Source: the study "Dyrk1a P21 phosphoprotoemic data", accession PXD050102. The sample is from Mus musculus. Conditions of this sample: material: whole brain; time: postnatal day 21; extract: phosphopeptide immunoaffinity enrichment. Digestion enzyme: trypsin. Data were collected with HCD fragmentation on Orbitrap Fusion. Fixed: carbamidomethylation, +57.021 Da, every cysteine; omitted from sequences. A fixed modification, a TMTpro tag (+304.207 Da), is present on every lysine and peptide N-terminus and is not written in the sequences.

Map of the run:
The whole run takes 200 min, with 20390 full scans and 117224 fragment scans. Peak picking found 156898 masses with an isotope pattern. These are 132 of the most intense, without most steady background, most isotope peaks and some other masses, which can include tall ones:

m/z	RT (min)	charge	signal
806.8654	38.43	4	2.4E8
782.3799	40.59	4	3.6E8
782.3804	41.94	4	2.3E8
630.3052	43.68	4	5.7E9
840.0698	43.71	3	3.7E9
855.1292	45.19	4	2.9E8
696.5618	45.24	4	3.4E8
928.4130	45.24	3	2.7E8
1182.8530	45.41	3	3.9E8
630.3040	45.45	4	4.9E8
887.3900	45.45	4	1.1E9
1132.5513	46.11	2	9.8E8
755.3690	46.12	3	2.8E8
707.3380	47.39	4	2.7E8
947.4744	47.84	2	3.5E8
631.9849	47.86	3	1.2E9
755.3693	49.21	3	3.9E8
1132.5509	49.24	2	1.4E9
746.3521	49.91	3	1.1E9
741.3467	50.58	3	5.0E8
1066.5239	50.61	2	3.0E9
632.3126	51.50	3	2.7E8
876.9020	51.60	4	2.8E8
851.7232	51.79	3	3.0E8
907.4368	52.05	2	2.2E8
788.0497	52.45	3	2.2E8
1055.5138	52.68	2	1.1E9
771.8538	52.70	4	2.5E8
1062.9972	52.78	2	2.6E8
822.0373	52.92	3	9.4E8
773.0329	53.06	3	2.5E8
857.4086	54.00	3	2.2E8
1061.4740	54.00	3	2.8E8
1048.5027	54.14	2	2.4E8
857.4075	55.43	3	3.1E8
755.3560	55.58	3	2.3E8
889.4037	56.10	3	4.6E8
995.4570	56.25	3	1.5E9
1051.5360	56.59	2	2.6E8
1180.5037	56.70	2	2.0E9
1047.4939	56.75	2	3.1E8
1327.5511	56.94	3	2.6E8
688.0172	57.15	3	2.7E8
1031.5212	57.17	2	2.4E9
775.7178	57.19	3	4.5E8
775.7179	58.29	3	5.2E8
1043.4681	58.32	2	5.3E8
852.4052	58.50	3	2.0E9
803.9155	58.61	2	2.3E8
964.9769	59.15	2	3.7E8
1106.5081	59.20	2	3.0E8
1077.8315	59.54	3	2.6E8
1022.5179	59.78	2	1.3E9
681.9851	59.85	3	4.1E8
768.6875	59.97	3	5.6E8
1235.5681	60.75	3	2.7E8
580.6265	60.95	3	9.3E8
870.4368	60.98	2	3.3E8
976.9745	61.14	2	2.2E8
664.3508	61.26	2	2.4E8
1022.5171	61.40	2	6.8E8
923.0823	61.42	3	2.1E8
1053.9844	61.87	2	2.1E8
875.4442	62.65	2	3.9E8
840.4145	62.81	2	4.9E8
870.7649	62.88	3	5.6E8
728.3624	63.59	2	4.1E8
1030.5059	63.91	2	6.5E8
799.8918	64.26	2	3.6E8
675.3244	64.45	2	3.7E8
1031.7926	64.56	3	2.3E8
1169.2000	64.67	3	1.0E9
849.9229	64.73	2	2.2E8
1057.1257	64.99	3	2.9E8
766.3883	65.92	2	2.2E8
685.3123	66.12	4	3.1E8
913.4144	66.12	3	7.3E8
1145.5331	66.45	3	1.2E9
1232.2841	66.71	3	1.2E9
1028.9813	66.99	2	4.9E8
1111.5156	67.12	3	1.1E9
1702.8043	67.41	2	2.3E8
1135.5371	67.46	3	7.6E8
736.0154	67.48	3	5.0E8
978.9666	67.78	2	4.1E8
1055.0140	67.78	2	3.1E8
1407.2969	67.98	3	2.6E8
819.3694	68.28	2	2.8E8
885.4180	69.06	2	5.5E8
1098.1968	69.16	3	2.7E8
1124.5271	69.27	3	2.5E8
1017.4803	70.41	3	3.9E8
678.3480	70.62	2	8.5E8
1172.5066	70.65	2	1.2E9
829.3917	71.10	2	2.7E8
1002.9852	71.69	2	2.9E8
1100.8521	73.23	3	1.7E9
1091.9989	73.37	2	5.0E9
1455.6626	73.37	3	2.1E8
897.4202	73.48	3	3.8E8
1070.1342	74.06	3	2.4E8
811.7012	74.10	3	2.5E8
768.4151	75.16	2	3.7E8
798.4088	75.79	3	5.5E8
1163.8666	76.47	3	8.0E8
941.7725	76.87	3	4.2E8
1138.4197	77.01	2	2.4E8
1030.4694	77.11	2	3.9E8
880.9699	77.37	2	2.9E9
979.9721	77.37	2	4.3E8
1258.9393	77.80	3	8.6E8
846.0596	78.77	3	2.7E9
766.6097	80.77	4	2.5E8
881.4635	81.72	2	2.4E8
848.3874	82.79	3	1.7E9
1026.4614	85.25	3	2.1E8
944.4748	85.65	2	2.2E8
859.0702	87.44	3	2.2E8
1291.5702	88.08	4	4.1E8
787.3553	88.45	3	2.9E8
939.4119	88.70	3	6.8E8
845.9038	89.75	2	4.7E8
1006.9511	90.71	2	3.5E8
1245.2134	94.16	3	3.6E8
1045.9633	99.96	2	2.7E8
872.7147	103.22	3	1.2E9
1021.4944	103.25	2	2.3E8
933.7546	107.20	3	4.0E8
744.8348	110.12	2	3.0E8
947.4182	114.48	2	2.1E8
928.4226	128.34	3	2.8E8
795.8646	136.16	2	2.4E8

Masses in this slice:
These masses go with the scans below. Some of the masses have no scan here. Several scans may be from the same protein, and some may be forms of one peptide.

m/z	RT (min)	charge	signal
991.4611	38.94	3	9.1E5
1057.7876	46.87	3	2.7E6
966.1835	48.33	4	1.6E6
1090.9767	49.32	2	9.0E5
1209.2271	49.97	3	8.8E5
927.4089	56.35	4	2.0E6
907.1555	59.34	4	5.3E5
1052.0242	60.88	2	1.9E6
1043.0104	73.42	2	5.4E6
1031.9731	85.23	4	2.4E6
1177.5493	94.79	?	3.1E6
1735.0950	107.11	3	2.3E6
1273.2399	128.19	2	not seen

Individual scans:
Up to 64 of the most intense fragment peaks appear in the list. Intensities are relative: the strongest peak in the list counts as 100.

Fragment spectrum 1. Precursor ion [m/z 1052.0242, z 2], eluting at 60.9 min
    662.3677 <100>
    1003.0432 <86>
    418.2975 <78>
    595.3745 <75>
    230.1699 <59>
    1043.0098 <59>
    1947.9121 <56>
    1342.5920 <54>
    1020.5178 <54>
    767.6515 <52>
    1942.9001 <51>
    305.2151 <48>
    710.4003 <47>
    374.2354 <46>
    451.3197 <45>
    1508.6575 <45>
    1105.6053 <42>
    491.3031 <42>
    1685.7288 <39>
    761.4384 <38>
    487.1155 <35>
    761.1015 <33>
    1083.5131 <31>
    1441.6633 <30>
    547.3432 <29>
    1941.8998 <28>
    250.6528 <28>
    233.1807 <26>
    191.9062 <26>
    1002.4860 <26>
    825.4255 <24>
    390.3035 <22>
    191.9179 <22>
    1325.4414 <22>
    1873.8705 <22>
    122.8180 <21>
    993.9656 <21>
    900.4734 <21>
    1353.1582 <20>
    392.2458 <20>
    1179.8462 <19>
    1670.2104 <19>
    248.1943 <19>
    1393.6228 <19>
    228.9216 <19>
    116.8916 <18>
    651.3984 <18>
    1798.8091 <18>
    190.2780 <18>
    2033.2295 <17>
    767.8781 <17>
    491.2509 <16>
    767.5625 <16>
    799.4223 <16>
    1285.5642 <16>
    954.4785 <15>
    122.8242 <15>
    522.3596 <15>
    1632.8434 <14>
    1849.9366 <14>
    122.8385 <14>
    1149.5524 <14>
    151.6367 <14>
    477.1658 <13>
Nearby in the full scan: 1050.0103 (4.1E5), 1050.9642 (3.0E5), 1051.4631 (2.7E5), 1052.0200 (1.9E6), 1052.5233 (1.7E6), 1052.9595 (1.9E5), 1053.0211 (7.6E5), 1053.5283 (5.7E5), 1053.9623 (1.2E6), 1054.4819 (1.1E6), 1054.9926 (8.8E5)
Putative peptide: IEDVGSDEEDDSGK
Confidence: very strong
Other possibilities: -
Labelled peaks: 662.3677: b3, 418.2975: b1, 595.3745: y3, 1043.0098: precursor-18^2+, 1342.5920: y10, 1020.5178: b7, 305.2151: whole tag, 710.4003: y4, 451.3197: y1, 1508.6575: b11, 1685.7288: y13, 761.4384: b4, 1083.5131: y7, 1441.6633: y11, 547.3432: b2, 825.4255: y5, 390.3035: a1, 1393.6228: b10, 1285.5642: y9, 954.4785: y6, 1149.5524: b8

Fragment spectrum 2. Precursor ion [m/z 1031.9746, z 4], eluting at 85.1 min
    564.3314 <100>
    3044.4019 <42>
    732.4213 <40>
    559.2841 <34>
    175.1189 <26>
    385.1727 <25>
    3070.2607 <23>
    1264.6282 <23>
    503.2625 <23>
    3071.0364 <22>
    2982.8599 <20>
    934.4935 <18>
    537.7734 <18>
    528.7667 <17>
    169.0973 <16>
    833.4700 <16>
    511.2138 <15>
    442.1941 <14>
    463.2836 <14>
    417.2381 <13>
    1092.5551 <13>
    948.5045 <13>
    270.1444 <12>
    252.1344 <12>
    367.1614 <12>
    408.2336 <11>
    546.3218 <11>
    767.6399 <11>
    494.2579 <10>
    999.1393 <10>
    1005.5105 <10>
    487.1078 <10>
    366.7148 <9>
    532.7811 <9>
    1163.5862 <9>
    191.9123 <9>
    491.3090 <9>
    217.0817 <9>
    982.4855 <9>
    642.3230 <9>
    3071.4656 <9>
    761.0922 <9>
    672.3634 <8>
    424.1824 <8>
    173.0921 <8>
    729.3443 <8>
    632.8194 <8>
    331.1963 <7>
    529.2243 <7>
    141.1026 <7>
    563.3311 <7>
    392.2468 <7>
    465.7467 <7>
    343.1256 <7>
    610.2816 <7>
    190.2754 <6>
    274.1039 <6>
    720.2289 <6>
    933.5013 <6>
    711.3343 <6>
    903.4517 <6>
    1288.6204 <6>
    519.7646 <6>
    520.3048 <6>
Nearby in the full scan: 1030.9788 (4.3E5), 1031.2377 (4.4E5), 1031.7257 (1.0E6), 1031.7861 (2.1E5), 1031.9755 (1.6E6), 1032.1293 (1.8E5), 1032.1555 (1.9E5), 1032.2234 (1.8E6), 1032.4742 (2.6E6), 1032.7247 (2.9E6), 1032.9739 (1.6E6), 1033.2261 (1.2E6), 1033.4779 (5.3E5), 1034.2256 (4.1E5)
Putative peptide: M[Oxidation]S[Phospho]WGTELWDQFDS[Phospho]LDKHTQWGIDFLER
Confidence: very weak
Other possibilities: M[Oxidation]SWGT[Phospho]ELWDQFDS[Phospho]LDKHTQWGIDFLER, very weak; M[Oxidation]S[Phospho]WGT[Phospho]ELWDQFDSLDKHTQWGIDFLER, very weak
The peaks do not settle the modification site.
Labelled peaks for the leading candidate: 175.1189: y1, 1264.6282: y10, 1163.5862: y9, 632.8194: y10^2+

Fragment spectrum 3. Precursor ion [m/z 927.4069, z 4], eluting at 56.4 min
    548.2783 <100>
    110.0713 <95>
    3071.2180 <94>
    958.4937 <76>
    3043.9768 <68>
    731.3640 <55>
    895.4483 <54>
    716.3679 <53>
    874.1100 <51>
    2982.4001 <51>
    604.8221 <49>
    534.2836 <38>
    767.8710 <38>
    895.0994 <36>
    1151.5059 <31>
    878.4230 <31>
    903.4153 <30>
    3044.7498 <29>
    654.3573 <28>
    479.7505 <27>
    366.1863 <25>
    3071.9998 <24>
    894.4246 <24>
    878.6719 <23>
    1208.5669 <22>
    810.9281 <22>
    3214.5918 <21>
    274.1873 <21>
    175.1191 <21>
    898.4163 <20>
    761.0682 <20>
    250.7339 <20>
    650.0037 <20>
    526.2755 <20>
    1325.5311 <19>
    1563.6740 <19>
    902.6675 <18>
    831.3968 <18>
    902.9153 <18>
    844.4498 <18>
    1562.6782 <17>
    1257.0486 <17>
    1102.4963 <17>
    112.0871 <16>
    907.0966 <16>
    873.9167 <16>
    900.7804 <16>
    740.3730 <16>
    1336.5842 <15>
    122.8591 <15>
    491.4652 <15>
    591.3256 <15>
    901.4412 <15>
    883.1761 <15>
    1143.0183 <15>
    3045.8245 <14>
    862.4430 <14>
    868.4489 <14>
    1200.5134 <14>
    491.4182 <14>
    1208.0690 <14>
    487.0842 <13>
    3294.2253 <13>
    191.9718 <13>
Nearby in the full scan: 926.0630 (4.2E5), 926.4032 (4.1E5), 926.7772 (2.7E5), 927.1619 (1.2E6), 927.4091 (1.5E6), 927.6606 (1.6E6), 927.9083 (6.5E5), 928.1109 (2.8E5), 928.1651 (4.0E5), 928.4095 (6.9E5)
Putative peptide: HSSDINHLVTQGRES[Phospho]PEGSYT[Phospho]DDANQEVR via the M+1 peak
Confidence: moderate
Other possibilities: HSSDINHLVTQGRES[Phospho]PEGS[Phospho]YTDDANQEVR via the M+1 peak, very weak; HSSDINHLVT[Phospho]QGRESPEGSYT[Phospho]DDANQEVR via the M+1 peak, very weak
The peaks do not settle the modification site.
Labelled peaks for the leading candidate: 548.2783: b7^2+, 110.0713: immonium H, 958.4937: b6, 731.3640: b4, 716.3679: y6, 604.8221: b8^2+, 654.3573: b9^2+, 479.7505: b6^2+, 366.1863: b4^2+, 1208.5669: b19^2+, 274.1873: y2, 175.1191: y1, 1563.6740: y14-98 isotope, 902.6675: precursor-98^4+, 831.3968: y7, 902.9153: precursor-98^4+ isotope, 844.4498: b5, 1562.6782: y14-98, 1257.0486: y22-98^2+, 112.0871: immonium R-17, 1336.5842: y12-98, 1200.5134: y21-98^2+

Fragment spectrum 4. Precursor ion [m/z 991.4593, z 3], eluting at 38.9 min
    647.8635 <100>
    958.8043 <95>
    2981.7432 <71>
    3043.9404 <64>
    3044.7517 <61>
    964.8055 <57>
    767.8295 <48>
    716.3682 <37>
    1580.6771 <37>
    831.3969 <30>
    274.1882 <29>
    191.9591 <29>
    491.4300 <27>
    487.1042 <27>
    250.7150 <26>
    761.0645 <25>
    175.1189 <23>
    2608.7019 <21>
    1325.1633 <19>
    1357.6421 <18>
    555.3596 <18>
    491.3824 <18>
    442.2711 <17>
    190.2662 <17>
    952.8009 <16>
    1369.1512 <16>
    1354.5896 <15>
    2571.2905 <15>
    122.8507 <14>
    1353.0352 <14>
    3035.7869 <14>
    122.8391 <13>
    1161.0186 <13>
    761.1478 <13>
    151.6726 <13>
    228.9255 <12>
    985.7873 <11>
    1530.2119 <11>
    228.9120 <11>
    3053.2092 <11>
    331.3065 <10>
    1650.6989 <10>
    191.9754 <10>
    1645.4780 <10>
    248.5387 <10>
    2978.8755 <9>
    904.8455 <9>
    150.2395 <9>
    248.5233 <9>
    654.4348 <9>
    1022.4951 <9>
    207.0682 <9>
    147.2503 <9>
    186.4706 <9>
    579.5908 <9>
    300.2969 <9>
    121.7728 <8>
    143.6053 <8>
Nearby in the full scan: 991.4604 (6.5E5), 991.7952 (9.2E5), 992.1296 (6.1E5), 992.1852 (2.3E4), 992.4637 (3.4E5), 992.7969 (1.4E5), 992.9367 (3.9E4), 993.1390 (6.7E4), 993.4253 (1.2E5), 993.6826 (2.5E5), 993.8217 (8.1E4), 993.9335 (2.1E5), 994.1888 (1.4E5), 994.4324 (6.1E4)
Putative peptide: HLVTQGRES[Phospho]PEGSYTDDANQEVR
Confidence: strong
Other possibilities: -
Labelled peaks: 647.8635: b9-98^2+, 958.8043: precursor-98^3+, 716.3682: y6, 1580.6771: y14, 831.3969: y7, 274.1882: y2, 175.1189: y1, 555.3596: b2, 442.2711: b1, 1354.5896: y12, 985.7873: precursor-17^3+, 654.4348: b3, 1022.4951: b16-98^2+

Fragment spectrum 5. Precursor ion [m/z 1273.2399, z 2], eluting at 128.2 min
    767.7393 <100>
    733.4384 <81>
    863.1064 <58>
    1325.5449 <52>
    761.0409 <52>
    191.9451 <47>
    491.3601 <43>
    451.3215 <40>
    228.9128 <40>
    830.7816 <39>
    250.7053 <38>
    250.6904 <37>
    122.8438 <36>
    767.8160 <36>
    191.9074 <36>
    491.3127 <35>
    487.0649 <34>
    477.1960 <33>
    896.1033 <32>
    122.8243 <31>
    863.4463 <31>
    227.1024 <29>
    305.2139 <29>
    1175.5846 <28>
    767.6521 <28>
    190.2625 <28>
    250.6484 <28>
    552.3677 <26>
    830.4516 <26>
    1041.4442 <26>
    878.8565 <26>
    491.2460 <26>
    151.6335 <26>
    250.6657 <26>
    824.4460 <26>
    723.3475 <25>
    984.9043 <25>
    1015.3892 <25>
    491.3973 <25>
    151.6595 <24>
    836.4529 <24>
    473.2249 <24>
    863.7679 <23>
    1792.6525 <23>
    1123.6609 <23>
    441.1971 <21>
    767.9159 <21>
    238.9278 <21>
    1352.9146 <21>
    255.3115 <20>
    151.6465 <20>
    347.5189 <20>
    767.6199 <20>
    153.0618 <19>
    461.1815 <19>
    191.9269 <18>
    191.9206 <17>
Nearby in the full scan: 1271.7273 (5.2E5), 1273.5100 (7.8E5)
Putative peptide: none found

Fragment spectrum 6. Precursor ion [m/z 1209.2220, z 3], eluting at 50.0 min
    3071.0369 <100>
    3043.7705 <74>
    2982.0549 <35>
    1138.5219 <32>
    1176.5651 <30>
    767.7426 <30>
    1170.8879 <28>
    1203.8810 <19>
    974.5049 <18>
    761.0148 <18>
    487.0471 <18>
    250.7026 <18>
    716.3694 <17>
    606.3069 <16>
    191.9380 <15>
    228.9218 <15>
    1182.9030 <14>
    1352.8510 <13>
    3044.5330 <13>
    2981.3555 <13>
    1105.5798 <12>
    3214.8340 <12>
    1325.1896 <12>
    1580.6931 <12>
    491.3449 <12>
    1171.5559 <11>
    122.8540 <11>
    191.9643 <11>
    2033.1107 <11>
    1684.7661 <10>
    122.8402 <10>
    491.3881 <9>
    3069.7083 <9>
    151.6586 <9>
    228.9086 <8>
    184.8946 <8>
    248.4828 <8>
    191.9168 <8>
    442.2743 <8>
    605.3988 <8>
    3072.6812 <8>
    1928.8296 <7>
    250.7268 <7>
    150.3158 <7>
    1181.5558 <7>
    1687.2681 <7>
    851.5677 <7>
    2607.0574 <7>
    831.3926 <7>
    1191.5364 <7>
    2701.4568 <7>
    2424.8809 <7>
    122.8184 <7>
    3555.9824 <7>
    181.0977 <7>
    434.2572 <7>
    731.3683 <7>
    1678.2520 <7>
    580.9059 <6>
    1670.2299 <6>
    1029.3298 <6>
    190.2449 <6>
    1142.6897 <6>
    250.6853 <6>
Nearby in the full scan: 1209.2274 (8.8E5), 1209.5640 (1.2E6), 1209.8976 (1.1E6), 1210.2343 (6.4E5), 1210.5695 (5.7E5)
Putative peptide: HSSDINHLVTQGRES[Phospho]PEGSYTDDANQEVR
Confidence: weak
Other possibilities: -
Labelled peaks: 1176.5651: precursor-98^3+, 974.5049: b15-98^2+, 716.3694: y6, 2981.3555: b24, 1580.6931: y14, 442.2743: b1, 831.3926: y7, 731.3683: b4

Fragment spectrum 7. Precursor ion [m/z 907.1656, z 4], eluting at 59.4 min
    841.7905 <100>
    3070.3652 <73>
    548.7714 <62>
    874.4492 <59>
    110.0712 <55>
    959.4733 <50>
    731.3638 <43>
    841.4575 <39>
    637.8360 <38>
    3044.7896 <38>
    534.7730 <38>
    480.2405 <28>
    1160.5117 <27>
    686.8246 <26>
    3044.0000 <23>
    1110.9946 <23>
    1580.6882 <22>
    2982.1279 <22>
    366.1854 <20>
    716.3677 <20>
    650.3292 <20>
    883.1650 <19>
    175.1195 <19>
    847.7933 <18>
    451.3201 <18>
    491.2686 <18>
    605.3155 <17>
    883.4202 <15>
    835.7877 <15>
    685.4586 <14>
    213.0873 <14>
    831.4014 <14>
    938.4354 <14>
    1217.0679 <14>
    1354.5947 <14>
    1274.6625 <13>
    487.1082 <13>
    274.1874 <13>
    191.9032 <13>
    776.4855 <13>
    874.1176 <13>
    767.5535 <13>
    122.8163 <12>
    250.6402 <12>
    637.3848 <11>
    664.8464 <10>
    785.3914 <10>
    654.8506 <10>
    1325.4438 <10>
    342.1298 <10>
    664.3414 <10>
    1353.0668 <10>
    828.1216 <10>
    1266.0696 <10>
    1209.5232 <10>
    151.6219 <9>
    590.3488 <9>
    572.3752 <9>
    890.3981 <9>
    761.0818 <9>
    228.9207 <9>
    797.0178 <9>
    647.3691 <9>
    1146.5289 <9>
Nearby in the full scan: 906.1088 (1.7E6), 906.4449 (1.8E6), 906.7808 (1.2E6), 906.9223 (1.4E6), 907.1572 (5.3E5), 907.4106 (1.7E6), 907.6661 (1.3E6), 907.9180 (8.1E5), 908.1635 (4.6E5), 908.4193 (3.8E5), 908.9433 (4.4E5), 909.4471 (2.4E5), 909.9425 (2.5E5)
Relative to scan 4, this peptide measures about 653.28 Da heavier. Recurring here: scan 4's y1, y2, y6, y7, y12 and y14.
Putative peptide: HSSDINHLVTQGRES[Phospho]PEGSYTDDANQEVR
Confidence: moderate
Other possibilities: HSSDINHLVT[Phospho]QGRESPEGSYTDDANQEVR, very weak
The peaks do not settle the modification site.
Labelled peaks for the leading candidate: 110.0712: immonium H, 731.3638: b4, 1160.5117: y21-98^2+, 1110.9946: y20-98^2+, 1580.6882: y14, 366.1854: b4^2+, 716.3677: y6, 175.1195: y1, 831.4014: y7, 1217.0679: y22-98^2+, 1354.5947: y12, 274.1874: y2, 1266.0696: y22^2+, 1209.5232: y21^2+

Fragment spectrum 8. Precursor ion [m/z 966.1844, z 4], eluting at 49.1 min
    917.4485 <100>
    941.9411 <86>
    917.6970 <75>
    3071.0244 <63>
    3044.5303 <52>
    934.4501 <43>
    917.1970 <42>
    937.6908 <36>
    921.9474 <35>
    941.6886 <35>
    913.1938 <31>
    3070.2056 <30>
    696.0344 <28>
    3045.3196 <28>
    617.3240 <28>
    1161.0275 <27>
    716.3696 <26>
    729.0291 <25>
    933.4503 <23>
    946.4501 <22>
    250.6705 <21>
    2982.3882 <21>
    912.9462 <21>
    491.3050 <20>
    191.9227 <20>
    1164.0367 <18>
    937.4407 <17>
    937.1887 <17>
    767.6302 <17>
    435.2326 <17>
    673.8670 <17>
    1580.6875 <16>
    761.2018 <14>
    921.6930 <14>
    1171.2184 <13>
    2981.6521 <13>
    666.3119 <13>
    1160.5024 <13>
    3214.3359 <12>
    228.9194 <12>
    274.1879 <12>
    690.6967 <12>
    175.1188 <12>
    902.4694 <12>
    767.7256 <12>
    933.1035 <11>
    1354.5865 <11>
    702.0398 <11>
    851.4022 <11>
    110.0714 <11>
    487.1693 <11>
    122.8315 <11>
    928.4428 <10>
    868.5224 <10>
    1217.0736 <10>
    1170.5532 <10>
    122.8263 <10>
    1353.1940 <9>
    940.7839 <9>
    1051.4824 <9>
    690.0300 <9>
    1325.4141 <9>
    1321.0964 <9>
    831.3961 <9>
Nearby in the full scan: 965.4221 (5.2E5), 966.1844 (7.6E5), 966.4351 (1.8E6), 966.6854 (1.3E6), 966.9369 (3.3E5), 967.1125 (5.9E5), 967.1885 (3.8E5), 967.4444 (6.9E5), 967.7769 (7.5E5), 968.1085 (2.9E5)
Putative peptide: RHSS[Phospho]DINHLVTQGRES[Phospho]PEGSYTDDANQEVR
Confidence: weak
Other possibilities: RHS[Phospho]SDINHLVTQGRES[Phospho]PEGSYTDDANQEVR, very weak
The peaks do not settle the modification site.
Labelled peaks for the leading candidate: 941.9411: precursor-98^4+ isotope, 941.6886: precursor-98^4+, 617.3240: b8-98^2+, 716.3696: y6, 435.2326: b5-98^2+, 673.8670: b9-98^2+, 1580.6875: y14, 666.3119: b8^2+, 274.1879: y2, 175.1188: y1, 1354.5865: y12, 110.0714: immonium H, 1217.0736: y22-98^2+, 831.3961: y7

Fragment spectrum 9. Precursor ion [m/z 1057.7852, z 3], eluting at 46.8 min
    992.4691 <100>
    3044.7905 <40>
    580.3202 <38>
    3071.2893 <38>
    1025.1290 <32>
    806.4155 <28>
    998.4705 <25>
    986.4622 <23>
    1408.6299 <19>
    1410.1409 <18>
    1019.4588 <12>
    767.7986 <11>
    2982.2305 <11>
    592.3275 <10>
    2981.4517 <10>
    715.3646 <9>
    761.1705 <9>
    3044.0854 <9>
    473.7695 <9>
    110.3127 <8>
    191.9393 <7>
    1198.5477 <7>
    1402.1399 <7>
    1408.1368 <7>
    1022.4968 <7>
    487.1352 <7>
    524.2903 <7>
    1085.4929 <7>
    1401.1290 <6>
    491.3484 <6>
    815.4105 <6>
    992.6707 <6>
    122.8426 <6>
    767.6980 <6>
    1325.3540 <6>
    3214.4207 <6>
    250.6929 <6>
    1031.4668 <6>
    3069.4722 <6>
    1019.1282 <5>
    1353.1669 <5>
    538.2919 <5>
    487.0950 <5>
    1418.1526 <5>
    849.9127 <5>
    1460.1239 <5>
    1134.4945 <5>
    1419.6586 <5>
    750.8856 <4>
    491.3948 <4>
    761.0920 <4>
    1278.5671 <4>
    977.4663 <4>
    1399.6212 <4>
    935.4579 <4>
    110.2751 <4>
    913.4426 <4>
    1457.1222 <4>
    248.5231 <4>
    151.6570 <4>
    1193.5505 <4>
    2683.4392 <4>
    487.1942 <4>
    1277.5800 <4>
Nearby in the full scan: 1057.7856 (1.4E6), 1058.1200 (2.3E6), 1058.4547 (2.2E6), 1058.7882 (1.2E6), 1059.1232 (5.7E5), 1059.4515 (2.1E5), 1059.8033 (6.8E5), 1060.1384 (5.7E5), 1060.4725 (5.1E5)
Putative peptide: SAEPTREPGAEAES[Phospho]GS[Phospho]ESEPEPGPGPR
Confidence: weak
Other possibilities: SAEPTREPGAEAES[Phospho]GSES[Phospho]EPEPGPGPR, weak
The peaks do not settle the modification site.
Labelled peaks for the leading candidate: 580.3202: y6, 1025.1290: precursor-98^3+, 806.4155: y8, 592.3275: b3, 715.3646: b11^2+, 473.7695: b6^2+, 1022.4968: y10, 815.4105: b13^2+, 538.2919: b7^2+, 849.9127: b14-98^2+, 1134.4945: y11-17, 750.8856: b12^2+, 935.4579: y9, 1277.5800: y13-98

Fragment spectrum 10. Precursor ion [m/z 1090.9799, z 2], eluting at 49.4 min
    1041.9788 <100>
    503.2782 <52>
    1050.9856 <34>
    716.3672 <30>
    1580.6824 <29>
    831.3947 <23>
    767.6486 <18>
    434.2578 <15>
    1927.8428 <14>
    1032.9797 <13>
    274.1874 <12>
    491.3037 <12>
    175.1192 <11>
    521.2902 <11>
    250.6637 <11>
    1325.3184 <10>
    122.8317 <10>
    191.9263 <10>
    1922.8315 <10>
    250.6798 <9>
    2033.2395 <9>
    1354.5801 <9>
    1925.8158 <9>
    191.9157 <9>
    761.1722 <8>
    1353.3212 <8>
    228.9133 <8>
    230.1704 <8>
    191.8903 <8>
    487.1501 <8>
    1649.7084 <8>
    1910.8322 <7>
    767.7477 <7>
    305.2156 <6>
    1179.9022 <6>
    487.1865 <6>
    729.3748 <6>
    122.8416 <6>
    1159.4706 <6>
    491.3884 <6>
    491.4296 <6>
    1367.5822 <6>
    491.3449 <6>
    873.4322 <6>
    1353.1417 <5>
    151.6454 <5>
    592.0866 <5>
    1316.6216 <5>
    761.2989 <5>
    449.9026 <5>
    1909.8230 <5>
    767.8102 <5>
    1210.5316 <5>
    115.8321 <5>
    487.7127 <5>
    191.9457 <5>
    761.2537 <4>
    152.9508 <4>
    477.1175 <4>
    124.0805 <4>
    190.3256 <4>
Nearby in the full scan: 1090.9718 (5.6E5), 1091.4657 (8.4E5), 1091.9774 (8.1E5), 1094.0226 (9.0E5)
Compared with scan 4, this peptide measures about 791.41 Da lighter. Recurring here: scan 4's y1, y2, y6, y7, y12 and y14.
Putative peptide: ES[Phospho]PEGSYTDDANQEVR
Confidence: strong
Other possibilities: -
Labelled peaks: 1041.9788: precursor-98^2+, 503.2782: b2-98, 716.3672: y6, 1580.6824: y14, 831.3947: y7, 434.2578: b1, 274.1874: y2, 175.1192: y1, 1354.5801: y12, 1649.7084: y15-98, 305.2156: whole tag, 729.3748: b4-98, 1367.5822: b10-98, 873.4322: b6-98, 1210.5316: y10

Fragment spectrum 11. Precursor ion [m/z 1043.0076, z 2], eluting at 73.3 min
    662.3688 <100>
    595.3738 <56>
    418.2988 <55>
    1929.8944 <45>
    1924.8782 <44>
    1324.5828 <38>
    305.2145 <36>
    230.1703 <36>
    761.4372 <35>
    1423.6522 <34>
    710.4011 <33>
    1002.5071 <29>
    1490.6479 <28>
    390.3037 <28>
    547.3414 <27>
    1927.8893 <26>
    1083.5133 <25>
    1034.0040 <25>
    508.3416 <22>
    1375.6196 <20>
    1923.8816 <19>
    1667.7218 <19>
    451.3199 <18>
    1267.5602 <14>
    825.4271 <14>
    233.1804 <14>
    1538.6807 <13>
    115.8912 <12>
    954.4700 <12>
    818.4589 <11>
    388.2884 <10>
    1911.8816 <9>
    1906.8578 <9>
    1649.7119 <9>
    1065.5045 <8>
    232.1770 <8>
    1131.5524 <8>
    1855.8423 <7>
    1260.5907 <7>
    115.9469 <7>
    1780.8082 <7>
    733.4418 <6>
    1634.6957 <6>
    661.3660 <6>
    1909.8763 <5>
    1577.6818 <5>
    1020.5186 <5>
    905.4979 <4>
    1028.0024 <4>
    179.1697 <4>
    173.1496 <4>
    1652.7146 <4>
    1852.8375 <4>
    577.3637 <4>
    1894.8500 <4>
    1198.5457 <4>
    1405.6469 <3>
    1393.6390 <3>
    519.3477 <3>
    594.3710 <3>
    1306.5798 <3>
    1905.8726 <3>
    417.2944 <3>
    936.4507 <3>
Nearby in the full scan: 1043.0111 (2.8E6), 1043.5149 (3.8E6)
Relative to scan 1, this peptide measures about 18.03 Da lighter. Recurring here: scan 1's b3, b4, y1, y3, y4, y5, y6 and y7. Moved by the same mass: that scan's b7 to 1002.5071, b10 to 1375.6196, b11 to 1490.6479, y10 to 1324.5828, y11 to 1423.6522.
Putative peptide: IEDVGS[Dehydrated]DEEDDSGK
Confidence: moderate
Other possibilities: IEDVGSD[Dehydrated]EEDDSGK, very weak
The peaks do not settle the modification site.
Labelled peaks for the leading candidate: 662.3688: b3, 595.3738: y3, 418.2988: b1, 1324.5828: y10, 305.2145: whole tag, 761.4372: b4, 1423.6522: y11, 710.4011: y4, 1002.5071: b7, 1490.6479: b11, 390.3037: a1, 547.3414: b2, 1083.5133: y7, 1034.0040: precursor-18^2+, 508.3416: y2, 1375.6196: b10, 1667.7218: y13, 451.3199: y1, 1267.5602: y9, 825.4271: y5, 1538.6807: y12, 954.4700: y6, 818.4589: b5, 1649.7119: y13-18, 1065.5045: y7-18, 1131.5524: b8, 1260.5907: b9, 733.4418: a4, 1634.6957: b13, 1577.6818: b12, 577.3637: y3-18, 1198.5457: y8, 1405.6469: y11-18, 519.3477: a2, 1306.5798: y10-18

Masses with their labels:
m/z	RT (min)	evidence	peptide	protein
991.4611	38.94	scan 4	HLVTQGRES[Phospho]PEGSYTDDANQEVR	Fnbp1l
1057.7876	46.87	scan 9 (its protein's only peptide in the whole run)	SAEPTREPGAEAES[Phospho]GS[Phospho]ESEPEPGPGPR (site uncertain)	Unc119 (rests on one peptide)
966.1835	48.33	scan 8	RHSS[Phospho]DINHLVTQGRES[Phospho]PEGSYTDDANQEVR (site uncertain)	Fnbp1l
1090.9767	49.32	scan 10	ES[Phospho]PEGSYTDDANQEVR	Fnbp1l
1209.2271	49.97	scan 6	HSSDINHLVTQGRES[Phospho]PEGSYTDDANQEVR (only a guess)	Fnbp1l, if the peptide is right
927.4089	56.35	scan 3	HSSDINHLVTQGRES[Phospho]PEGSYT[Phospho]DDANQEVR via the M+1 peak (site uncertain)	Fnbp1l
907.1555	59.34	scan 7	HSSDINHLVTQGRES[Phospho]PEGSYTDDANQEVR (site uncertain)	Fnbp1l
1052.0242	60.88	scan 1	IEDVGSDEEDDSGK	Hsp90ab1
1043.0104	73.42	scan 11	IEDVGS[Dehydrated]DEEDDSGK (site uncertain)	Hsp90ab1
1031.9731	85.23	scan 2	M[Oxidation]S[Phospho]WGTELWDQFDS[Phospho]LDKHTQWGIDFLER (only a guess)	Fnbp1l, if the peptide is right
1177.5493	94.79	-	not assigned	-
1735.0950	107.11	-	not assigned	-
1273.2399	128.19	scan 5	not assigned	-

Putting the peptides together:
- Scans 3, 4, 7, 8 and 10: 4 peptides of Formin-binding protein 1-like (Fnbp1l, Q8K012). These scans cover residues 486-515 of its 605 residues. Scans 2 and 6 may belong here too.